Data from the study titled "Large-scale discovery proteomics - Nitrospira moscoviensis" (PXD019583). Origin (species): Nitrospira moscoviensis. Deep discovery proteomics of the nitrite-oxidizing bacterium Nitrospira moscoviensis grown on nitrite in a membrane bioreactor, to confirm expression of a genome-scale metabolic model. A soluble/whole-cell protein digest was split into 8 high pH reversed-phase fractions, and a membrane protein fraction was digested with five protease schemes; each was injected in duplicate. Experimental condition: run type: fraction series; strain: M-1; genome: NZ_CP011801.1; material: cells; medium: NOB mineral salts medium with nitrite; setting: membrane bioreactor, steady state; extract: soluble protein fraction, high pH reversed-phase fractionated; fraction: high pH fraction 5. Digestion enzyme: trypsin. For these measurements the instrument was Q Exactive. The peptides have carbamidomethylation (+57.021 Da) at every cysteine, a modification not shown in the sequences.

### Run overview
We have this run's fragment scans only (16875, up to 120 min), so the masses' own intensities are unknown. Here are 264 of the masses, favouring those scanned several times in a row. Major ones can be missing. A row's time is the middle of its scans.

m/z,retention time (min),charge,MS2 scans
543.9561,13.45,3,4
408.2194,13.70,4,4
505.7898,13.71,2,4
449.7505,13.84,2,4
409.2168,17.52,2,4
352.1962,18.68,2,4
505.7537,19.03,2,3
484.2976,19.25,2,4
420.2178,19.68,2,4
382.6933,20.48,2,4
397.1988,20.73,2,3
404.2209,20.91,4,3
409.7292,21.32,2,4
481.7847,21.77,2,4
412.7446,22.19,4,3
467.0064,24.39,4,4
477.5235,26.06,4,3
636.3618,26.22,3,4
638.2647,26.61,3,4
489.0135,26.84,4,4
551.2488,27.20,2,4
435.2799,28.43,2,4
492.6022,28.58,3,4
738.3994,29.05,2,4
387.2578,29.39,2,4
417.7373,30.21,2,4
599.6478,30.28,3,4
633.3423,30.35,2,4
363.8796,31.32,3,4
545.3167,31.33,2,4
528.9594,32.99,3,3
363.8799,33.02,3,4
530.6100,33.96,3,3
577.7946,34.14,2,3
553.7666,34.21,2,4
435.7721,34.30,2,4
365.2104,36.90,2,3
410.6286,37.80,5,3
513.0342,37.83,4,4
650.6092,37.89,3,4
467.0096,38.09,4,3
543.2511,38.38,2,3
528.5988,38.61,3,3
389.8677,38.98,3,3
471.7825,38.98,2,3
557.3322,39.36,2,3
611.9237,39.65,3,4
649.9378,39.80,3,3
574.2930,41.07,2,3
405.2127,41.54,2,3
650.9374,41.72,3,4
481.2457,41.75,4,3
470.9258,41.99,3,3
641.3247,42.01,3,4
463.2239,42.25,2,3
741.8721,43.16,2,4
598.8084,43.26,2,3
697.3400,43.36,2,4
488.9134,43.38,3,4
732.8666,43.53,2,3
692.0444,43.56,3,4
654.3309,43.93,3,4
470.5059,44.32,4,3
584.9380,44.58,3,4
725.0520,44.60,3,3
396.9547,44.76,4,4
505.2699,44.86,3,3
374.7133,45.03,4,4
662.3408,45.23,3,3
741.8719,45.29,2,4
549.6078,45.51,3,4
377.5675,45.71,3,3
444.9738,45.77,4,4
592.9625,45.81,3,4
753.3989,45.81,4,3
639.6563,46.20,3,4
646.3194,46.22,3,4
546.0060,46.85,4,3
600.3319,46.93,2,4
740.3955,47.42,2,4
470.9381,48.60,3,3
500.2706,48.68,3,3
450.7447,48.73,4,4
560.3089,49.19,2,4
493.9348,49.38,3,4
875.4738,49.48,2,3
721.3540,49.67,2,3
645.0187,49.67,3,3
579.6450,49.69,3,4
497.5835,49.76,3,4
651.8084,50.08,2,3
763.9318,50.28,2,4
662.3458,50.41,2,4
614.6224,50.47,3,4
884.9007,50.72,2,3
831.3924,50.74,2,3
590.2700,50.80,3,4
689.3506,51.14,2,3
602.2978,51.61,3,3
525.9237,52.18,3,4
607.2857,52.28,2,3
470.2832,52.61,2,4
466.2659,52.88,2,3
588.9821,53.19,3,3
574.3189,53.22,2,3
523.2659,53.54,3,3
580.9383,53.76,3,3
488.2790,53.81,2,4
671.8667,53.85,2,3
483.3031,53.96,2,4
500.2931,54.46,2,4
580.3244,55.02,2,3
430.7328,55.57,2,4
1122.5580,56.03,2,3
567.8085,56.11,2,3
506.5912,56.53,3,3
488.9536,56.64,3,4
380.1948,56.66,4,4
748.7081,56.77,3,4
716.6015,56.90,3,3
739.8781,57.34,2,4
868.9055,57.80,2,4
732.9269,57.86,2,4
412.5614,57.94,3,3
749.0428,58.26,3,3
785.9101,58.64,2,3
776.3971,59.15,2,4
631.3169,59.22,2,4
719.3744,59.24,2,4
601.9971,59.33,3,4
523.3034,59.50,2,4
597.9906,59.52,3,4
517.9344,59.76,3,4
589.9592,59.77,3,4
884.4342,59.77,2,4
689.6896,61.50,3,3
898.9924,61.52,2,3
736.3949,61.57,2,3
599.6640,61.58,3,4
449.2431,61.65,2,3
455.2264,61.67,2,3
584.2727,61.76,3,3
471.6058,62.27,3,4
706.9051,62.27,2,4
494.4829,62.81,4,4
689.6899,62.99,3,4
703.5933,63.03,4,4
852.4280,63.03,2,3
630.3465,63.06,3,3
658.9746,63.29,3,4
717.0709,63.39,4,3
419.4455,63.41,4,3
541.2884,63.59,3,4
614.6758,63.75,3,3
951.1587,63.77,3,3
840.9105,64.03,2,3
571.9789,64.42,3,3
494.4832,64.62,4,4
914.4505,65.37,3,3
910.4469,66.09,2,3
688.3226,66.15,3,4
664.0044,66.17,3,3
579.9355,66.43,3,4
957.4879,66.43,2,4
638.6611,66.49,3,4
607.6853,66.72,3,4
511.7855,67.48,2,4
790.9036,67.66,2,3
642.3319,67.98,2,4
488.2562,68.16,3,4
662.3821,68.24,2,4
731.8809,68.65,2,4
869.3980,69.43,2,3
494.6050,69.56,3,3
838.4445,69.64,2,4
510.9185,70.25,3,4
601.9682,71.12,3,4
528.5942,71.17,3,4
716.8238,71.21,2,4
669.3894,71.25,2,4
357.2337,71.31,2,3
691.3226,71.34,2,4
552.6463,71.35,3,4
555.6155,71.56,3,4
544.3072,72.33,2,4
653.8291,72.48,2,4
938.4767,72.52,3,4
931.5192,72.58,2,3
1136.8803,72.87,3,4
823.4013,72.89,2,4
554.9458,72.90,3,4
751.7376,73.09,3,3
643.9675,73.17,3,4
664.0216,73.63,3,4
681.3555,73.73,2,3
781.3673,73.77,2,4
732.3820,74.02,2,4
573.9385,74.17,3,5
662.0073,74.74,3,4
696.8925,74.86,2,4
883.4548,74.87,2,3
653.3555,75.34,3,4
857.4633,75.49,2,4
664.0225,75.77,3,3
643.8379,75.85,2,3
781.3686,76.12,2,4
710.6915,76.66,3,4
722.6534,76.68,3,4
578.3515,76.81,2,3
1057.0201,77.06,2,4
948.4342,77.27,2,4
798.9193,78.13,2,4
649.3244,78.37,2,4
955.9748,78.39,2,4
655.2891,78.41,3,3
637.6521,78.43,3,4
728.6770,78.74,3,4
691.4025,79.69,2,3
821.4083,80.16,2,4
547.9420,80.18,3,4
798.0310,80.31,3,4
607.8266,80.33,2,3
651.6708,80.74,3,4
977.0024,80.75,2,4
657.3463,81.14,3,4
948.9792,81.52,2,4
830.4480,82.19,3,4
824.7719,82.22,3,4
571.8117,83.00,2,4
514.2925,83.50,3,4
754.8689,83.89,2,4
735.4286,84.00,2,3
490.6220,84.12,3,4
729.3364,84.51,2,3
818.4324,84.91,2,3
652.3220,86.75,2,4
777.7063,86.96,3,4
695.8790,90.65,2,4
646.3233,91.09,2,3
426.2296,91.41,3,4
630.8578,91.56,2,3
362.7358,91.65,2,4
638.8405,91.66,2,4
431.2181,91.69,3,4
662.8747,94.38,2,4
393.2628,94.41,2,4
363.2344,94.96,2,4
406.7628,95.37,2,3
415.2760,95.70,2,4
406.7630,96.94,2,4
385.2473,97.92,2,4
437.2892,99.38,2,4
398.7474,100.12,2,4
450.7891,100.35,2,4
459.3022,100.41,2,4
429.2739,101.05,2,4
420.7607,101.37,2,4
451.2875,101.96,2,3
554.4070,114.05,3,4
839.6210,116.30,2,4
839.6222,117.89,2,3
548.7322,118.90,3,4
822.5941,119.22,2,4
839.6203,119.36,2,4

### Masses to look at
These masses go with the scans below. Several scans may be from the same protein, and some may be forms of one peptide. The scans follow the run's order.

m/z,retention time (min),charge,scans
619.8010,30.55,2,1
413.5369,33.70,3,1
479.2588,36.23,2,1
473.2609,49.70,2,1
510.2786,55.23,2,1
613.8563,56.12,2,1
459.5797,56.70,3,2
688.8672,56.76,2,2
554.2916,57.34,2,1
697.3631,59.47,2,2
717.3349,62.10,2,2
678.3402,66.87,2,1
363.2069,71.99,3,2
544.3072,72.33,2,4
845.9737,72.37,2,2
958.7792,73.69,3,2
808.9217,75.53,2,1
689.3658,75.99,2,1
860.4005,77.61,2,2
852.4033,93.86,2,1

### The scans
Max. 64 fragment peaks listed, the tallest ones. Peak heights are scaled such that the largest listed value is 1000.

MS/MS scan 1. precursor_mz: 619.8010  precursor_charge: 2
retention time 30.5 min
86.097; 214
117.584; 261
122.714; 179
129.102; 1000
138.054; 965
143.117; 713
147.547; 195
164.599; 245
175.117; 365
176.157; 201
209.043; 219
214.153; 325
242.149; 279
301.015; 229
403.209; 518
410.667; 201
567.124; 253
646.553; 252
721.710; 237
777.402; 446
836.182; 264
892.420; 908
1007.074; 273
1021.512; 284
Assignments:
175.117	y1 +R
403.209	y3 +PM
777.402	y6 +FQV
892.420	y7 +D
Match: AM[Oxidation]KDFQVPMR
Posterior probability: 0.90
Source protein: DNA-directed RNA polymerase subunit alpha (rpoA, A0A0K2G9L2)

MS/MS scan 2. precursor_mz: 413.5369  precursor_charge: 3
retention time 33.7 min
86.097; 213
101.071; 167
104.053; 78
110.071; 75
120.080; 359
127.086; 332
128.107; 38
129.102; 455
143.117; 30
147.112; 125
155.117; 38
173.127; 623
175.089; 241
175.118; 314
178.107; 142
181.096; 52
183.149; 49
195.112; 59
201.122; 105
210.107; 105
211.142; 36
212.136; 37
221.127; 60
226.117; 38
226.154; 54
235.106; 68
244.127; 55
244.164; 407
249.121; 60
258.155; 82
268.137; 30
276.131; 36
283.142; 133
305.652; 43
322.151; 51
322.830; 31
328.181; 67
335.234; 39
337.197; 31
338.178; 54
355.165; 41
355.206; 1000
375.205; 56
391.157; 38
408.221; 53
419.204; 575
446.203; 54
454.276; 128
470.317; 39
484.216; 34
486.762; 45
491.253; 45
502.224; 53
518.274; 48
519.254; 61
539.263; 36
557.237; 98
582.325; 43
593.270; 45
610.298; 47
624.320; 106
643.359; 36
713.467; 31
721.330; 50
Assignments:
175.118	y1 +R
322.151	y2 +M[Oxidation]
419.204	y3 +P
210.107	y3++
518.274	y4 +V
446.203	b4
593.270	b5 +F
721.330	b6 +Q
258.155	y2-CH4SO
355.206	y3-CH4SO
178.107	y3-CH4SO++
454.276	y4-CH4SO
175.089	a2
391.157	internal DFQ
519.254	internal KDFQ
101.071	imm(Q)
104.053	imm(M)
120.080	imm(F)
Match: AMKDFQVPM[Oxidation]R
Posterior probability: 0.99
Source protein: DNA-directed RNA polymerase subunit alpha (rpoA, A0A0K2G9L2)

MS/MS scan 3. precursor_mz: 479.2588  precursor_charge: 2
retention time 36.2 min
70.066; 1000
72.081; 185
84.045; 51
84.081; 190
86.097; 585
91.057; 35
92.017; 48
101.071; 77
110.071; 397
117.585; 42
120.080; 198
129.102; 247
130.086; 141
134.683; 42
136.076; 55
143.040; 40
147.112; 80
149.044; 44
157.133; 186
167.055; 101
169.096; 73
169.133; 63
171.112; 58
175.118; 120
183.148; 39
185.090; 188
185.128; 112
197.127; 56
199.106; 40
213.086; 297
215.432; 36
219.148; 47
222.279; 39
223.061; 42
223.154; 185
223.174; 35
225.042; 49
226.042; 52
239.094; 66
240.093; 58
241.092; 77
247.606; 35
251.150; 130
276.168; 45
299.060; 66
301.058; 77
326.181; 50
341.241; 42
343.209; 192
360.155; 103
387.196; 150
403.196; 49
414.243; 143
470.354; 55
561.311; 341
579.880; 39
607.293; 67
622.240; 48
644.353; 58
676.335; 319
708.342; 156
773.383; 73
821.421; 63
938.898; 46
Assignments:
175.118	y1 +R
343.209	y3 +PA
414.243	y4 +A
561.311	y5 +F
676.335	y6 +D
773.383	y7 +P
387.196	y7++
185.128	b2 +LA
326.181	y3-NH3
157.133	a2
169.096	internal AP
185.090	internal PD-CO
213.086	internal PD
360.155	internal PDF
70.066	imm(P)
86.097	imm(L/I)
120.080	imm(F)
Match: LAPDFAPAR
Posterior probability: 0.99
Source protein: Uncharacterized protein (NITMOv2_4861, A0A0K2GK44)

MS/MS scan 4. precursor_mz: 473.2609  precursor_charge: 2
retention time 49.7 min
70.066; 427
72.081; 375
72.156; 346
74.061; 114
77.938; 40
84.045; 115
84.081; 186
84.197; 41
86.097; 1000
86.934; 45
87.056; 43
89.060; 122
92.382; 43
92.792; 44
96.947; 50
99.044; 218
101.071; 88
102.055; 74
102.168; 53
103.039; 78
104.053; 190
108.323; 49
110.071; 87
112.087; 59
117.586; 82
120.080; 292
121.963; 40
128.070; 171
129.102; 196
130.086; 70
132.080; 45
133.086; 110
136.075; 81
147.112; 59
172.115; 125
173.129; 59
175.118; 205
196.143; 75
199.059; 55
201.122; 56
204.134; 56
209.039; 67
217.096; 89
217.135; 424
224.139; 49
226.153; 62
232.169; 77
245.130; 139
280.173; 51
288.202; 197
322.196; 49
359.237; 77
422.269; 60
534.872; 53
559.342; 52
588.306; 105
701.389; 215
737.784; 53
Assignments:
175.118	y1 +R
288.202	y2 +L
359.237	y3 +A
588.306	y5 +ND
701.389	y6 +L
245.130	b2 +ML
217.135	a2
86.097	imm(L/I)
87.056	imm(N)
104.053	imm(M)
112.087	imm(R-NH3)
Match: MLLNDALR
Posterior probability: 0.99
Source protein: Phosphoenolpyruvate synthase (ppsA, A0A0K2G7D9)

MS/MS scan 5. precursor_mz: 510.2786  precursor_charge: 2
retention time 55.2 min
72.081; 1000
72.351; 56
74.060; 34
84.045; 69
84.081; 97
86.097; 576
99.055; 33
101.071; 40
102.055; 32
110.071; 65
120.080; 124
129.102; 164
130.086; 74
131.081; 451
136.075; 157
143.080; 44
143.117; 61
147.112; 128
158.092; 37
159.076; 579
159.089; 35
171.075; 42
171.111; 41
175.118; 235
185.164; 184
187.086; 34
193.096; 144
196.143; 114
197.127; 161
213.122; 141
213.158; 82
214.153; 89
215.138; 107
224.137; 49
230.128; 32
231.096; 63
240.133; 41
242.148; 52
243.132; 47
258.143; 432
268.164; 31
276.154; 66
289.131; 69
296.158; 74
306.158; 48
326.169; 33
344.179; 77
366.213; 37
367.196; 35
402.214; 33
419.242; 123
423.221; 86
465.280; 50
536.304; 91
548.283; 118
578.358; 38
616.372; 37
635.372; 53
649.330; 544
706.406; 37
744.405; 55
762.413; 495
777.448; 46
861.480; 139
Assignments:
175.118	y1 +R
306.158	y2 +M
419.242	y3 +L
548.283	y4 +E
649.330	y5 +T
762.413	y6 +L
861.480	y7 +V
159.076	b2 +SA
258.143	b3 +V
158.092	y1-NH3
289.131	y2-NH3
402.214	y3-NH3
744.405	y6-H2O
240.133	b3-H2O
131.081	a2
143.117	internal AV-CO
171.111	internal AV
185.164	internal VL-CO
197.127	internal LT-H2O
213.158	internal VL
215.138	internal LT
231.096	internal TE
243.132	internal EL
326.169	internal LTE-H2O
344.179	internal LTE
72.081	imm(V)
74.060	imm(T)
84.045	imm(E-H2O)
86.097	imm(L/I)
102.055	imm(E)
Match: SAVLTELMR
Posterior probability: 0.99
Source protein: Uncharacterized protein (NITMOv2_1049, A0A0K2G967)

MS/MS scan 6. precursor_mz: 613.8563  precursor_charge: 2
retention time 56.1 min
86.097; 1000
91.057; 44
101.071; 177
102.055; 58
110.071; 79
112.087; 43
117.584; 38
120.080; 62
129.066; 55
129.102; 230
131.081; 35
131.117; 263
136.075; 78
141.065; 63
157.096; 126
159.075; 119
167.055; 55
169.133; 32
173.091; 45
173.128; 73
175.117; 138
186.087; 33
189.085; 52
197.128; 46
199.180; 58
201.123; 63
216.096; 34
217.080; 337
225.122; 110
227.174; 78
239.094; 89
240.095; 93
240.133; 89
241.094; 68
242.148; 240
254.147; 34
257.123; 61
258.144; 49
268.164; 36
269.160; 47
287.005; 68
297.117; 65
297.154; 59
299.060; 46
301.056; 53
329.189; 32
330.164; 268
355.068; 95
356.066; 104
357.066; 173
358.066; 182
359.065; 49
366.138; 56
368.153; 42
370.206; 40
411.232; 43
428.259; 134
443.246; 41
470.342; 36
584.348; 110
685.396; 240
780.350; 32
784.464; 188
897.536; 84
Assignments:
175.117	y1 +R
428.259	y4 +PVG
584.348	y6 +GV
685.396	y7 +T
784.464	y8 +V
897.536	y9 +L
217.080	b2 +SE
330.164	b3 +L
443.246	b4 +L
411.232	y4-NH3
189.085	a2
240.133	internal VTG-H2O
254.147	internal GVP
258.144	internal VTG
86.097	imm(L/I)
102.055	imm(E)
112.087	imm(R-NH3)
Match: SELLVTGVPVGR
Posterior probability: 0.99
Source protein: Peptidase S58 (dmpA, A0A0K2G6X3)

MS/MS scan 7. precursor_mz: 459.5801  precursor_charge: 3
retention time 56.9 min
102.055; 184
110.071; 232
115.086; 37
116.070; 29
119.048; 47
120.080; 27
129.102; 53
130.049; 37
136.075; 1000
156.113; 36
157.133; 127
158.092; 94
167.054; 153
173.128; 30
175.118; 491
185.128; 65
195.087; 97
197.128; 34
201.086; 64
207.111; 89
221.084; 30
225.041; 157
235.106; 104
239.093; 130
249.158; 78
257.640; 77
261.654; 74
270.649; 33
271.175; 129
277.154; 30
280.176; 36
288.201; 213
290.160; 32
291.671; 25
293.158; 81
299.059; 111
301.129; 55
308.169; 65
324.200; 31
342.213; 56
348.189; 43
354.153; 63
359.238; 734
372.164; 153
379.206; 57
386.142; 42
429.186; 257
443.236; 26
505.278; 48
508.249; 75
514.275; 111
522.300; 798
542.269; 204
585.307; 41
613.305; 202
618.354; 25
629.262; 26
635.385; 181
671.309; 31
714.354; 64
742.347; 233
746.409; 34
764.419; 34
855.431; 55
Assignments:
175.118	y1 +R
288.201	y2 +I
359.238	y3 +A
522.300	y4 +Y
261.654	y4++
635.385	y5 +L
764.419	y6 +E
235.106	b2 +AY
372.164	b3 +H
429.186	b4 +G
542.269	b5 +I
613.305	b6 +A
742.347	b7 +E
855.431	b8 +L
158.092	y1-NH3
271.175	y2-NH3
342.213	y3-NH3
505.278	y4-NH3
618.354	y5-NH3
746.409	y6-H2O
354.153	b3-H2O
207.111	a2
514.275	a5
585.307	a6
714.354	a7
157.133	internal IA-CO
185.128	internal IA
195.087	internal HG
201.086	internal AE
249.158	internal LY-CO
277.154	internal LY
301.129	internal YH
308.169	internal HGI
348.189	internal LYA
379.206	internal HGIA
102.055	imm(E)
110.071	imm(H)
136.075	imm(Y)
Match: AYHGIAELYAIR
Posterior probability: 0.99
Source protein: Uncharacterized protein (NITMOv2_4861, A0A0K2GK44)

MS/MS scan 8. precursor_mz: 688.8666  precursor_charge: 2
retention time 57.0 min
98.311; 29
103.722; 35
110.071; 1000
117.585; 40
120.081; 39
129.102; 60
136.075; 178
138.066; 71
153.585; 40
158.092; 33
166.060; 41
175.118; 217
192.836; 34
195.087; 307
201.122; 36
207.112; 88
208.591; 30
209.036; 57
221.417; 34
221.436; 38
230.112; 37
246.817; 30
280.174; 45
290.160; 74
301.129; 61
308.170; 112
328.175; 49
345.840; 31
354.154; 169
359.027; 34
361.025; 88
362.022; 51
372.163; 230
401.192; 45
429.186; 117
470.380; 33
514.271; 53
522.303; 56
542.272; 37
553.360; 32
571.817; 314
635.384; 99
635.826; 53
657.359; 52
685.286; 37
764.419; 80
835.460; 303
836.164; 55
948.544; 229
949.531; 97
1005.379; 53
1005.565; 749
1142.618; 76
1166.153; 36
Same neutral mass as scan 7, in a different charge state and at about the same time. Shared peaks include scan 7's b3, b4, b5, y1, y4, y5 and y6.
Assignments:
175.118	y1 +R
522.303	y4 +YAI
635.384	y5 +L
764.419	y6 +E
835.460	y7 +A
948.544	y8 +I
1005.565	y9 +G
1142.618	y10 +H
571.817	y10++
372.163	b3 +AYH
429.186	b4 +G
542.272	b5 +I
158.092	y1-NH3
354.154	b3-H2O
207.112	a2
401.192	a4
514.271	a5
195.087	internal HG
301.129	internal YH
308.170	internal HGI
110.071	imm(H)
136.075	imm(Y)
Match: AYHGIAELYAIR
Posterior probability: 0.99
Source protein: Uncharacterized protein (NITMOv2_4861, A0A0K2GK44)

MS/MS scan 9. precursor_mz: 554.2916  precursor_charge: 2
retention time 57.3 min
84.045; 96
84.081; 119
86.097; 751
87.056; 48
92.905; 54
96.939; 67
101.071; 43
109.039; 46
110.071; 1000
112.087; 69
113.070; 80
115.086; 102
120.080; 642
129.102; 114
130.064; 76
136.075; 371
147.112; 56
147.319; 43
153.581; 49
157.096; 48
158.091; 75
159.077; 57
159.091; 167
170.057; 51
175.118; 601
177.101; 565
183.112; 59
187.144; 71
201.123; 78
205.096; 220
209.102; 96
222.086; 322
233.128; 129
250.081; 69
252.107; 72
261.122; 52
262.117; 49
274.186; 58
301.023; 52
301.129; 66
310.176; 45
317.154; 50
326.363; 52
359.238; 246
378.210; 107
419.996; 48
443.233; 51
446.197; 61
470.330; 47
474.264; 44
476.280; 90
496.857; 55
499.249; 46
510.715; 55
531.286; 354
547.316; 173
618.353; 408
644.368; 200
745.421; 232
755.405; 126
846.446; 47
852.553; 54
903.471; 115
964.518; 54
Assignments:
175.118	y1 +R
359.238	y3 +AL
474.264	y4 +N[Deamidated]
531.286	y5 +G
644.368	y6 +I
745.421	y7 +T
205.096	b2 +GF
262.117	b3 +G
158.091	y1-NH3
446.197	b5-H2O
177.101	a2
159.077	internal GT
86.097	imm(L/I)
112.087	imm(R-NH3)
120.080	imm(F)
Match: GFGTTIGN[Deamidated]ALR
Posterior probability: 0.99
Source protein: DNA-directed RNA polymerase subunit alpha (rpoA, A0A0K2G9L2)

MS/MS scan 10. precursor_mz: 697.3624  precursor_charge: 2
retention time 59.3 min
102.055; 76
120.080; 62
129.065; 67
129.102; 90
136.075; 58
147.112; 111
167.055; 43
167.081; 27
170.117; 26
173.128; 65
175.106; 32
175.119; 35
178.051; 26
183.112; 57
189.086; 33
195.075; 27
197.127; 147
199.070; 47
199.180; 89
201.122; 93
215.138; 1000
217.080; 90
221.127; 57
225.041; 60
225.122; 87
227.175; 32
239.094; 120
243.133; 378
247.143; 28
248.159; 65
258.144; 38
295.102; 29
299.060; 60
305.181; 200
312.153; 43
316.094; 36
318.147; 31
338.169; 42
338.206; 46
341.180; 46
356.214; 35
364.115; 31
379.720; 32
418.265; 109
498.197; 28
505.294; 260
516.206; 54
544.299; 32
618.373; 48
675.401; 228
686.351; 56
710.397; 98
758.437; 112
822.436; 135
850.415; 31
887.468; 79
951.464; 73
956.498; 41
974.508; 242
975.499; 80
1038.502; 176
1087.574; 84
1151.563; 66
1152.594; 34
Assignments:
147.112	y1 +K
248.159	y2 +T
305.181	y3 +G
418.265	y4 +L
505.294	y5 +S
618.373	y6 +L
675.401	y7 +G
338.206	y7++
822.436	y8 +M[Oxidation]
951.464	y9 +E
1038.502	y10 +S
243.133	b2 +EI
356.214	b3 +L
129.102	y1-H2O
758.437	y8-CH4SO
974.508	y10-CH4SO
225.122	b2-H2O
102.055	a1
215.138	a2
173.128	internal LS-CO
183.112	internal LS-H2O
189.086	internal SE-CO
199.070	internal SE-H2O
199.180	internal IL-CO
201.122	internal LS
217.080	internal SE
227.175	internal IL
258.144	internal GLS
318.147	internal M[Oxidation]GL
364.115	internal SEM[Oxidation]
Match: EILSEM[Oxidation]GLSLGTK
Posterior probability: 0.99
Source protein: DNA-directed RNA polymerase subunit alpha (rpoA, A0A0K2G9L2)

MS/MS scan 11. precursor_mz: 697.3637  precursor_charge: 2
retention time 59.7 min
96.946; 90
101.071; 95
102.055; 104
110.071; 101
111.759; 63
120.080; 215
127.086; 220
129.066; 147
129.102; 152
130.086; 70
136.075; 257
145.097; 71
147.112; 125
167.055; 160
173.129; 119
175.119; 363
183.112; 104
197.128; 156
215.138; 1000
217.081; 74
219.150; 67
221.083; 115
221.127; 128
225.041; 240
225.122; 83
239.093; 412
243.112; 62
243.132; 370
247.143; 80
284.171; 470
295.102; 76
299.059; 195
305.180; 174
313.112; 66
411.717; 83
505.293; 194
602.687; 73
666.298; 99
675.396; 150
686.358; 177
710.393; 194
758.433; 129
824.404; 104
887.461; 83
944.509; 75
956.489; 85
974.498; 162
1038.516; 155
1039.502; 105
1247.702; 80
Same precursor as scan 10 and at about the same time. Shared peaks include scan 10's b2, y1, y3, y5, y7 and y10.
Assignments:
147.112	y1 +K
305.180	y3 +GT
505.293	y5 +SL
675.396	y7 +GL
411.717	y8++ +M[Oxidation]
1038.516	y10 +SE
243.132	b2 +EI
129.102	y1-H2O
130.086	y1-NH3
758.433	y8-CH4SO
225.122	b2-H2O
102.055	a1
215.138	a2
Match: EILSEM[Oxidation]GLSLGTK
Posterior probability: 0.99
Source protein: DNA-directed RNA polymerase subunit alpha (rpoA, A0A0K2G9L2)

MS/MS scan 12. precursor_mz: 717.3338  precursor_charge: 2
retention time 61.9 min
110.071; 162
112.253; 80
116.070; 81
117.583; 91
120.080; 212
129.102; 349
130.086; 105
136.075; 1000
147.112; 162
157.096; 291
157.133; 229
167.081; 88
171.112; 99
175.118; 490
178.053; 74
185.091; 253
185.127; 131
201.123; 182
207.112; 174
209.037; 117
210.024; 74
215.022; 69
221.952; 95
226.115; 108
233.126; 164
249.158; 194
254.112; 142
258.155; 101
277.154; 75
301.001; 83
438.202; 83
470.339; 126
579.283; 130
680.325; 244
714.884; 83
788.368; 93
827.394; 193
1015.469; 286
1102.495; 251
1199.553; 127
Assignments:
175.118	y1 +R
579.283	y5
680.325	y6 +T
827.394	y7 +F
1015.469	y9 +ST
1102.495	y10 +S
1199.553	y11 +P
207.112	a2
157.096	internal PS-CO
167.081	internal PS-H2O
185.091	internal PS
120.080	imm(F)
136.075	imm(Y)
Match: YAPSSTFTAAFDR
Posterior probability: 0.99
Source protein: Phosphoenolpyruvate synthase (ppsA, A0A0K2G7D9)

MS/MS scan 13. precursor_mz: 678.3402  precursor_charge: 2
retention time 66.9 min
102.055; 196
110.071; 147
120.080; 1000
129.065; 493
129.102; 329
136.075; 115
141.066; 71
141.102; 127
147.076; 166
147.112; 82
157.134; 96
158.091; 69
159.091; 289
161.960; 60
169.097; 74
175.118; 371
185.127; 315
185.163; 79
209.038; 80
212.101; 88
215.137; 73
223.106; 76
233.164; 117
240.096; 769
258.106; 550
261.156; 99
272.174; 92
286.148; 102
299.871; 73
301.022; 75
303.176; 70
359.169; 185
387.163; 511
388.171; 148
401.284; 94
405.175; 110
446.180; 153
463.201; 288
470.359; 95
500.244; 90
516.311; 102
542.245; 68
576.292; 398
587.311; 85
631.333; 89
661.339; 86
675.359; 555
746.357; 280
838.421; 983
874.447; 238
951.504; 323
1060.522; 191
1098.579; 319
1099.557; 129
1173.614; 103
Assignments:
175.118	y1 +R
303.176	y2 +Q
463.201	y3 +C
576.292	y4 +I
675.359	y5 +V
838.421	y6 +Y
951.504	y7 +L
1098.579	y8 +F
258.106	b2 +EQ
405.175	b3 +F
158.091	y1-NH3
286.148	y2-NH3
446.180	y3-NH3
240.096	b2-H2O
387.163	b3-H2O
500.244	b4-H2O
102.055	a1
120.080	imm(F)
136.075	imm(Y)
Match: EQFLYVICQR
Posterior probability: 0.99
Source protein: 6-phosphogluconolactonase (NITMOv2_0099, A0A0K2GJN2)

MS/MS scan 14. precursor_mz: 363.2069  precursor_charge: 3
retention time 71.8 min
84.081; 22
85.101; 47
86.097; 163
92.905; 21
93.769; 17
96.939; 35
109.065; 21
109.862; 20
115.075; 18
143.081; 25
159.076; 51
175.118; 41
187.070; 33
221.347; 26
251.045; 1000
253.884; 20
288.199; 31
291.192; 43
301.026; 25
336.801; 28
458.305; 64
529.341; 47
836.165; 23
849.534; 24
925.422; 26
Assignments:
175.118	y1 +R
288.199	y2 +L
458.305	y4 +GI
529.341	y5 +A
187.070	b2 +DA
159.076	a2
86.097	imm(L/I)
Match: DALSTAAGILR
Posterior probability: 0.99
Source protein: DNA-directed RNA polymerase subunit alpha (rpoA, A0A0K2G9L2)

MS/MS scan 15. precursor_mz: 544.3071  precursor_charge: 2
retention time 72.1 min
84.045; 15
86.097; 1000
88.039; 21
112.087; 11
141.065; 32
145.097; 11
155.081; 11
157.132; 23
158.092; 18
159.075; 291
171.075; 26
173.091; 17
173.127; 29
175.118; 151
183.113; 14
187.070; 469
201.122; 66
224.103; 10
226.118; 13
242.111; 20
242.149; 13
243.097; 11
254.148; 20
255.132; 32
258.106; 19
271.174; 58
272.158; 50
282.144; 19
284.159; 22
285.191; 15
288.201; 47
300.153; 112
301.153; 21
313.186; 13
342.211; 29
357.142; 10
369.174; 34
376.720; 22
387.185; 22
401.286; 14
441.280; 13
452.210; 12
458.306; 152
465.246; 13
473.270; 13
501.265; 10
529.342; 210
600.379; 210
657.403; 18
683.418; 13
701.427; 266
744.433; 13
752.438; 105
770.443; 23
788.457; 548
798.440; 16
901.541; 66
The same neutral mass as scan 14, at another charge and at about the same time. The peaks in common include scan 14's b2, y1, y2, y4 and y5.
Assignments:
175.118	y1 +R
288.201	y2 +L
401.286	y3 +I
458.306	y4 +G
529.342	y5 +A
600.379	y6 +A
701.427	y7 +T
788.457	y8 +S
901.541	y9 +L
187.070	b2 +DA
300.153	b3 +L
387.185	b4 +S
158.092	y1-NH3
271.174	y2-NH3
441.280	y4-NH3
683.418	y7-H2O
342.211	y7-H2O++
770.443	y8-H2O
282.144	b3-H2O
369.174	b4-H2O
88.039	a1
159.075	a2
272.158	a3
145.097	internal TA-CO
155.081	internal TA-H2O
173.091	internal TA
173.127	internal LS-CO
183.113	internal LS-H2O
201.122	internal LS
242.149	internal AGI
313.186	internal AAGI
86.097	imm(L/I)
112.087	imm(R-NH3)
Match: DALSTAAGILR
Posterior probability: 0.99
Source protein: DNA-directed RNA polymerase subunit alpha (rpoA, A0A0K2G9L2)

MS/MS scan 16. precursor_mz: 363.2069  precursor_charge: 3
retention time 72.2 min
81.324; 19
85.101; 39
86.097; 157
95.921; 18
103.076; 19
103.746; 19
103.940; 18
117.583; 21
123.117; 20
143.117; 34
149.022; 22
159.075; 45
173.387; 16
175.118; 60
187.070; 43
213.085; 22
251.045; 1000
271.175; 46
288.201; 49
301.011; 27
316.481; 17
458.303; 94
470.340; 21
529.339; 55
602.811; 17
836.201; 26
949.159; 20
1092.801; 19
The same precursor as scan 14 and at about the same time. Recurring here: scan 14's b2, y1, y2, y4 and y5.
Assignments:
175.118	y1 +R
288.201	y2 +L
458.303	y4 +GI
529.339	y5 +A
187.070	b2 +DA
271.175	y2-NH3
159.075	a2
86.097	imm(L/I)
Match: DALSTAAGILR
Posterior probability: 0.99
Source protein: DNA-directed RNA polymerase subunit alpha (rpoA, A0A0K2G9L2)

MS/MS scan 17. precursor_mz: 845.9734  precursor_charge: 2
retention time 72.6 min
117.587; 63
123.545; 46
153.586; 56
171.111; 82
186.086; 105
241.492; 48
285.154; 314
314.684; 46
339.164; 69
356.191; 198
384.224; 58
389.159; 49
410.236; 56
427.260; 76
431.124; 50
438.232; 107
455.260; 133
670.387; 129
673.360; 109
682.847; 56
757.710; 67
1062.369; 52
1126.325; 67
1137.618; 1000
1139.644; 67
Assignments:
670.387	y6
1137.618	y11
171.111	b2 +VA
384.224	b4 +VN
455.260	b5 +A
438.232	b5-NH3
186.086	internal NA
285.154	internal AVN
356.191	internal AVNA
Match: VAVNAVPGLAEPLVEGR
Posterior probability: 0.90
Source protein: Phosphoenolpyruvate synthase (ppsA, A0A0K2G7D9)

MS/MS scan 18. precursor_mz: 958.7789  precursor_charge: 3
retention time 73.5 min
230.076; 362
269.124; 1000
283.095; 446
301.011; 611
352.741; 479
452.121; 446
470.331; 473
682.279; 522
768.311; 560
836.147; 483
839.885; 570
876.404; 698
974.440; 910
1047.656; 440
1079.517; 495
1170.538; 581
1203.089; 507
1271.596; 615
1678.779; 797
Assignments:
1170.538	y12
1271.596	y13 +T
1678.779	y16 +PFY
839.885	y16++
974.440	y19++ +PGN[Deamidated]
1079.517	y21++ +PL
230.076	b2 +ND
768.311	y7-NH3
Match: NDDGTLTPLPGN[Deamidated]PFYTGGTGINNDTHGK
Posterior probability: 0.50
Other contenders: NDDGTLTPLPGNPFYTGGTGINNDTHGK as its M+1 isotope 0.05
Source protein: 6-phosphogluconolactonase (NITMOv2_0099, A0A0K2GJN2), if the peptide is right

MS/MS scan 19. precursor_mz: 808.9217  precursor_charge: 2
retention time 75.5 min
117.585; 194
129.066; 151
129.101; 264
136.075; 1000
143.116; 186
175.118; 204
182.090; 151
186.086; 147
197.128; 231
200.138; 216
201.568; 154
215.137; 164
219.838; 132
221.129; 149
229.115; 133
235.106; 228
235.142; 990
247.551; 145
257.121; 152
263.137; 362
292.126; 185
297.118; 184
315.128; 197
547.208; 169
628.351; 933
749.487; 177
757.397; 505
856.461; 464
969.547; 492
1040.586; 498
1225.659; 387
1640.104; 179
Assignments:
175.118	y1 +R
628.351	y5
757.397	y6 +E
856.461	y7 +V
969.547	y8 +L
1040.586	y9 +A
1225.659	y11 +GQ
263.137	b2 +YV
235.142	a2
186.086	internal GQ
257.121	internal GQA
297.118	internal EGQ-H2O
315.128	internal EGQ
136.075	imm(Y)
Match: YVEGQALVEPGLWR
Posterior probability: 0.99
Source protein: Phosphoenolpyruvate synthase (ppsA, A0A0K2G7D9)

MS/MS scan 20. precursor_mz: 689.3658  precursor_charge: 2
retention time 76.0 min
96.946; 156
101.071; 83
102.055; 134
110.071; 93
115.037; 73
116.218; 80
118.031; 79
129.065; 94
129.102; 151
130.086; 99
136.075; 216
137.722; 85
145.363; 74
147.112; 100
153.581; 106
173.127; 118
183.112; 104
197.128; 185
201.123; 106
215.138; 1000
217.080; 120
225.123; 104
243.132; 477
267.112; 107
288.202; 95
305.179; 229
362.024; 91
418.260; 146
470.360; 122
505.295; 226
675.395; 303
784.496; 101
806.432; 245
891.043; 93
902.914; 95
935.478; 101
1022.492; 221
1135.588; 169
Compared with scan 10, the neutral mass is about 15.99 Da lighter. Recurring here: scan 10's b2, y1, y3, y4, y5 and y7. Shifted by that mass: scan 10's y8 to 806.432, y9 to 935.478, y10 to 1022.492.
Assignments:
147.112	y1 +K
305.179	y3 +GT
418.260	y4 +L
505.295	y5 +S
675.395	y7 +GL
806.432	y8 +M
935.478	y9 +E
1022.492	y10 +S
1135.588	y11 +L
243.132	b2 +EI
129.102	y1-H2O
130.086	y1-NH3
225.123	b2-H2O
102.055	a1
215.138	a2
173.127	internal LS-CO
183.112	internal LS-H2O
201.123	internal LS
217.080	internal SE
Match: EILSEMGLSLGTK
Posterior probability: 0.99
Source protein: DNA-directed RNA polymerase subunit alpha (rpoA, A0A0K2G9L2)

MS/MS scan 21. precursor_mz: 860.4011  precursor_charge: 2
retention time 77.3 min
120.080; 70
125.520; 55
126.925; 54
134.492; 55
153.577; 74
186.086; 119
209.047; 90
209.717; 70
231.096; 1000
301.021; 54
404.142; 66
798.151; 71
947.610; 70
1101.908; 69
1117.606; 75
Assignments:
231.096	y2 +PD
186.086	b2 +NA
120.080	imm(F)
Match: NALM[Oxidation]NQLFQEGQVPD
Posterior probability: 0.60
Source protein: Uncharacterized protein (NITMOv2_4861, A0A0K2GK44), if the peptide is right

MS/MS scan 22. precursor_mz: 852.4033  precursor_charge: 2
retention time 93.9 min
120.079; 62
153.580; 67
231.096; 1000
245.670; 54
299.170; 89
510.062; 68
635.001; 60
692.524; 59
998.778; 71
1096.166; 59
Assignments:
231.096	y2 +PD
299.170	b3 +NAL
120.079	imm(F)
Match: NALMNQLFQEGQVPD
Posterior probability: 0.60
Source protein: Uncharacterized protein (NITMOv2_4861, A0A0K2GK44), if the peptide is right

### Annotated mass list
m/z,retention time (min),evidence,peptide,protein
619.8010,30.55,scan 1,AM[Oxidation]KDFQVPMR,rpoA
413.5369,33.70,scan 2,AMKDFQVPM[Oxidation]R,rpoA
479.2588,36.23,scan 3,LAPDFAPAR,Uncharacterized protein (A0A0K2GK44)
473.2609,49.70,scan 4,MLLNDALR,ppsA
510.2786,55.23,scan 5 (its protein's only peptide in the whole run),SAVLTELMR,Uncharacterized protein (A0A0K2G967) (rests on one peptide)
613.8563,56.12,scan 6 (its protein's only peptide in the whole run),SELLVTGVPVGR,dmpA (rests on one peptide)
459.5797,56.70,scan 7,AYHGIAELYAIR,Uncharacterized protein (A0A0K2GK44)
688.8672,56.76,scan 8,AYHGIAELYAIR,Uncharacterized protein (A0A0K2GK44)
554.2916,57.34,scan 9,GFGTTIGN[Deamidated]ALR,rpoA
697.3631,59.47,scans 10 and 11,EILSEM[Oxidation]GLSLGTK,rpoA
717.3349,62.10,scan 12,YAPSSTFTAAFDR,ppsA
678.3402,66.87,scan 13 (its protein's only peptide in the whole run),EQFLYVICQR,6-phosphogluconolactonase (A0A0K2GJN2) (rests on one peptide)
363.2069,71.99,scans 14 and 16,DALSTAAGILR,rpoA
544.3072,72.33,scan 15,DALSTAAGILR,rpoA
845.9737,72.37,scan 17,VAVNAVPGLAEPLVEGR,ppsA
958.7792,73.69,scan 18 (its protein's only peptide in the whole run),NDDGTLTPLPGN[Deamidated]PFYTGGTGINNDTHGK (uncertain),"6-phosphogluconolactonase (A0A0K2GJN2), if the peptide is right (rests on one peptide)"
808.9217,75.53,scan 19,YVEGQALVEPGLWR,ppsA
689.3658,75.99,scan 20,EILSEMGLSLGTK,rpoA
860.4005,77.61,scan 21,NALM[Oxidation]NQLFQEGQVPD (uncertain),"Uncharacterized protein (A0A0K2GK44), if the peptide is right"
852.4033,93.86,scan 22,NALMNQLFQEGQVPD (uncertain),"Uncharacterized protein (A0A0K2GK44), if the peptide is right"

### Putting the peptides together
- Scans 1, 2, 9, 10, 11, 14, 15, 16 and 20: 4 peptides of DNA-directed RNA polymerase subunit alpha (rpoA, A0A0K2G9L2). These scans cover residues 4-13, 36-46, 213-223 and 307-319 of its 332 residues.
- Scans 3, 7 and 8: 2 peptides of Uncharacterized protein (NITMOv2_4861, A0A0K2GK44). These scans cover residues 159-167 and 302-313 of its 351 residues. Scans 21 and 22 may belong here too.
- Scans 4, 12, 17 and 19: 4 peptides of Phosphoenolpyruvate synthase (ppsA, A0A0K2G7D9). These scans cover residues 49-62, 202-218, 517-524 and 568-580 of its 876 residues.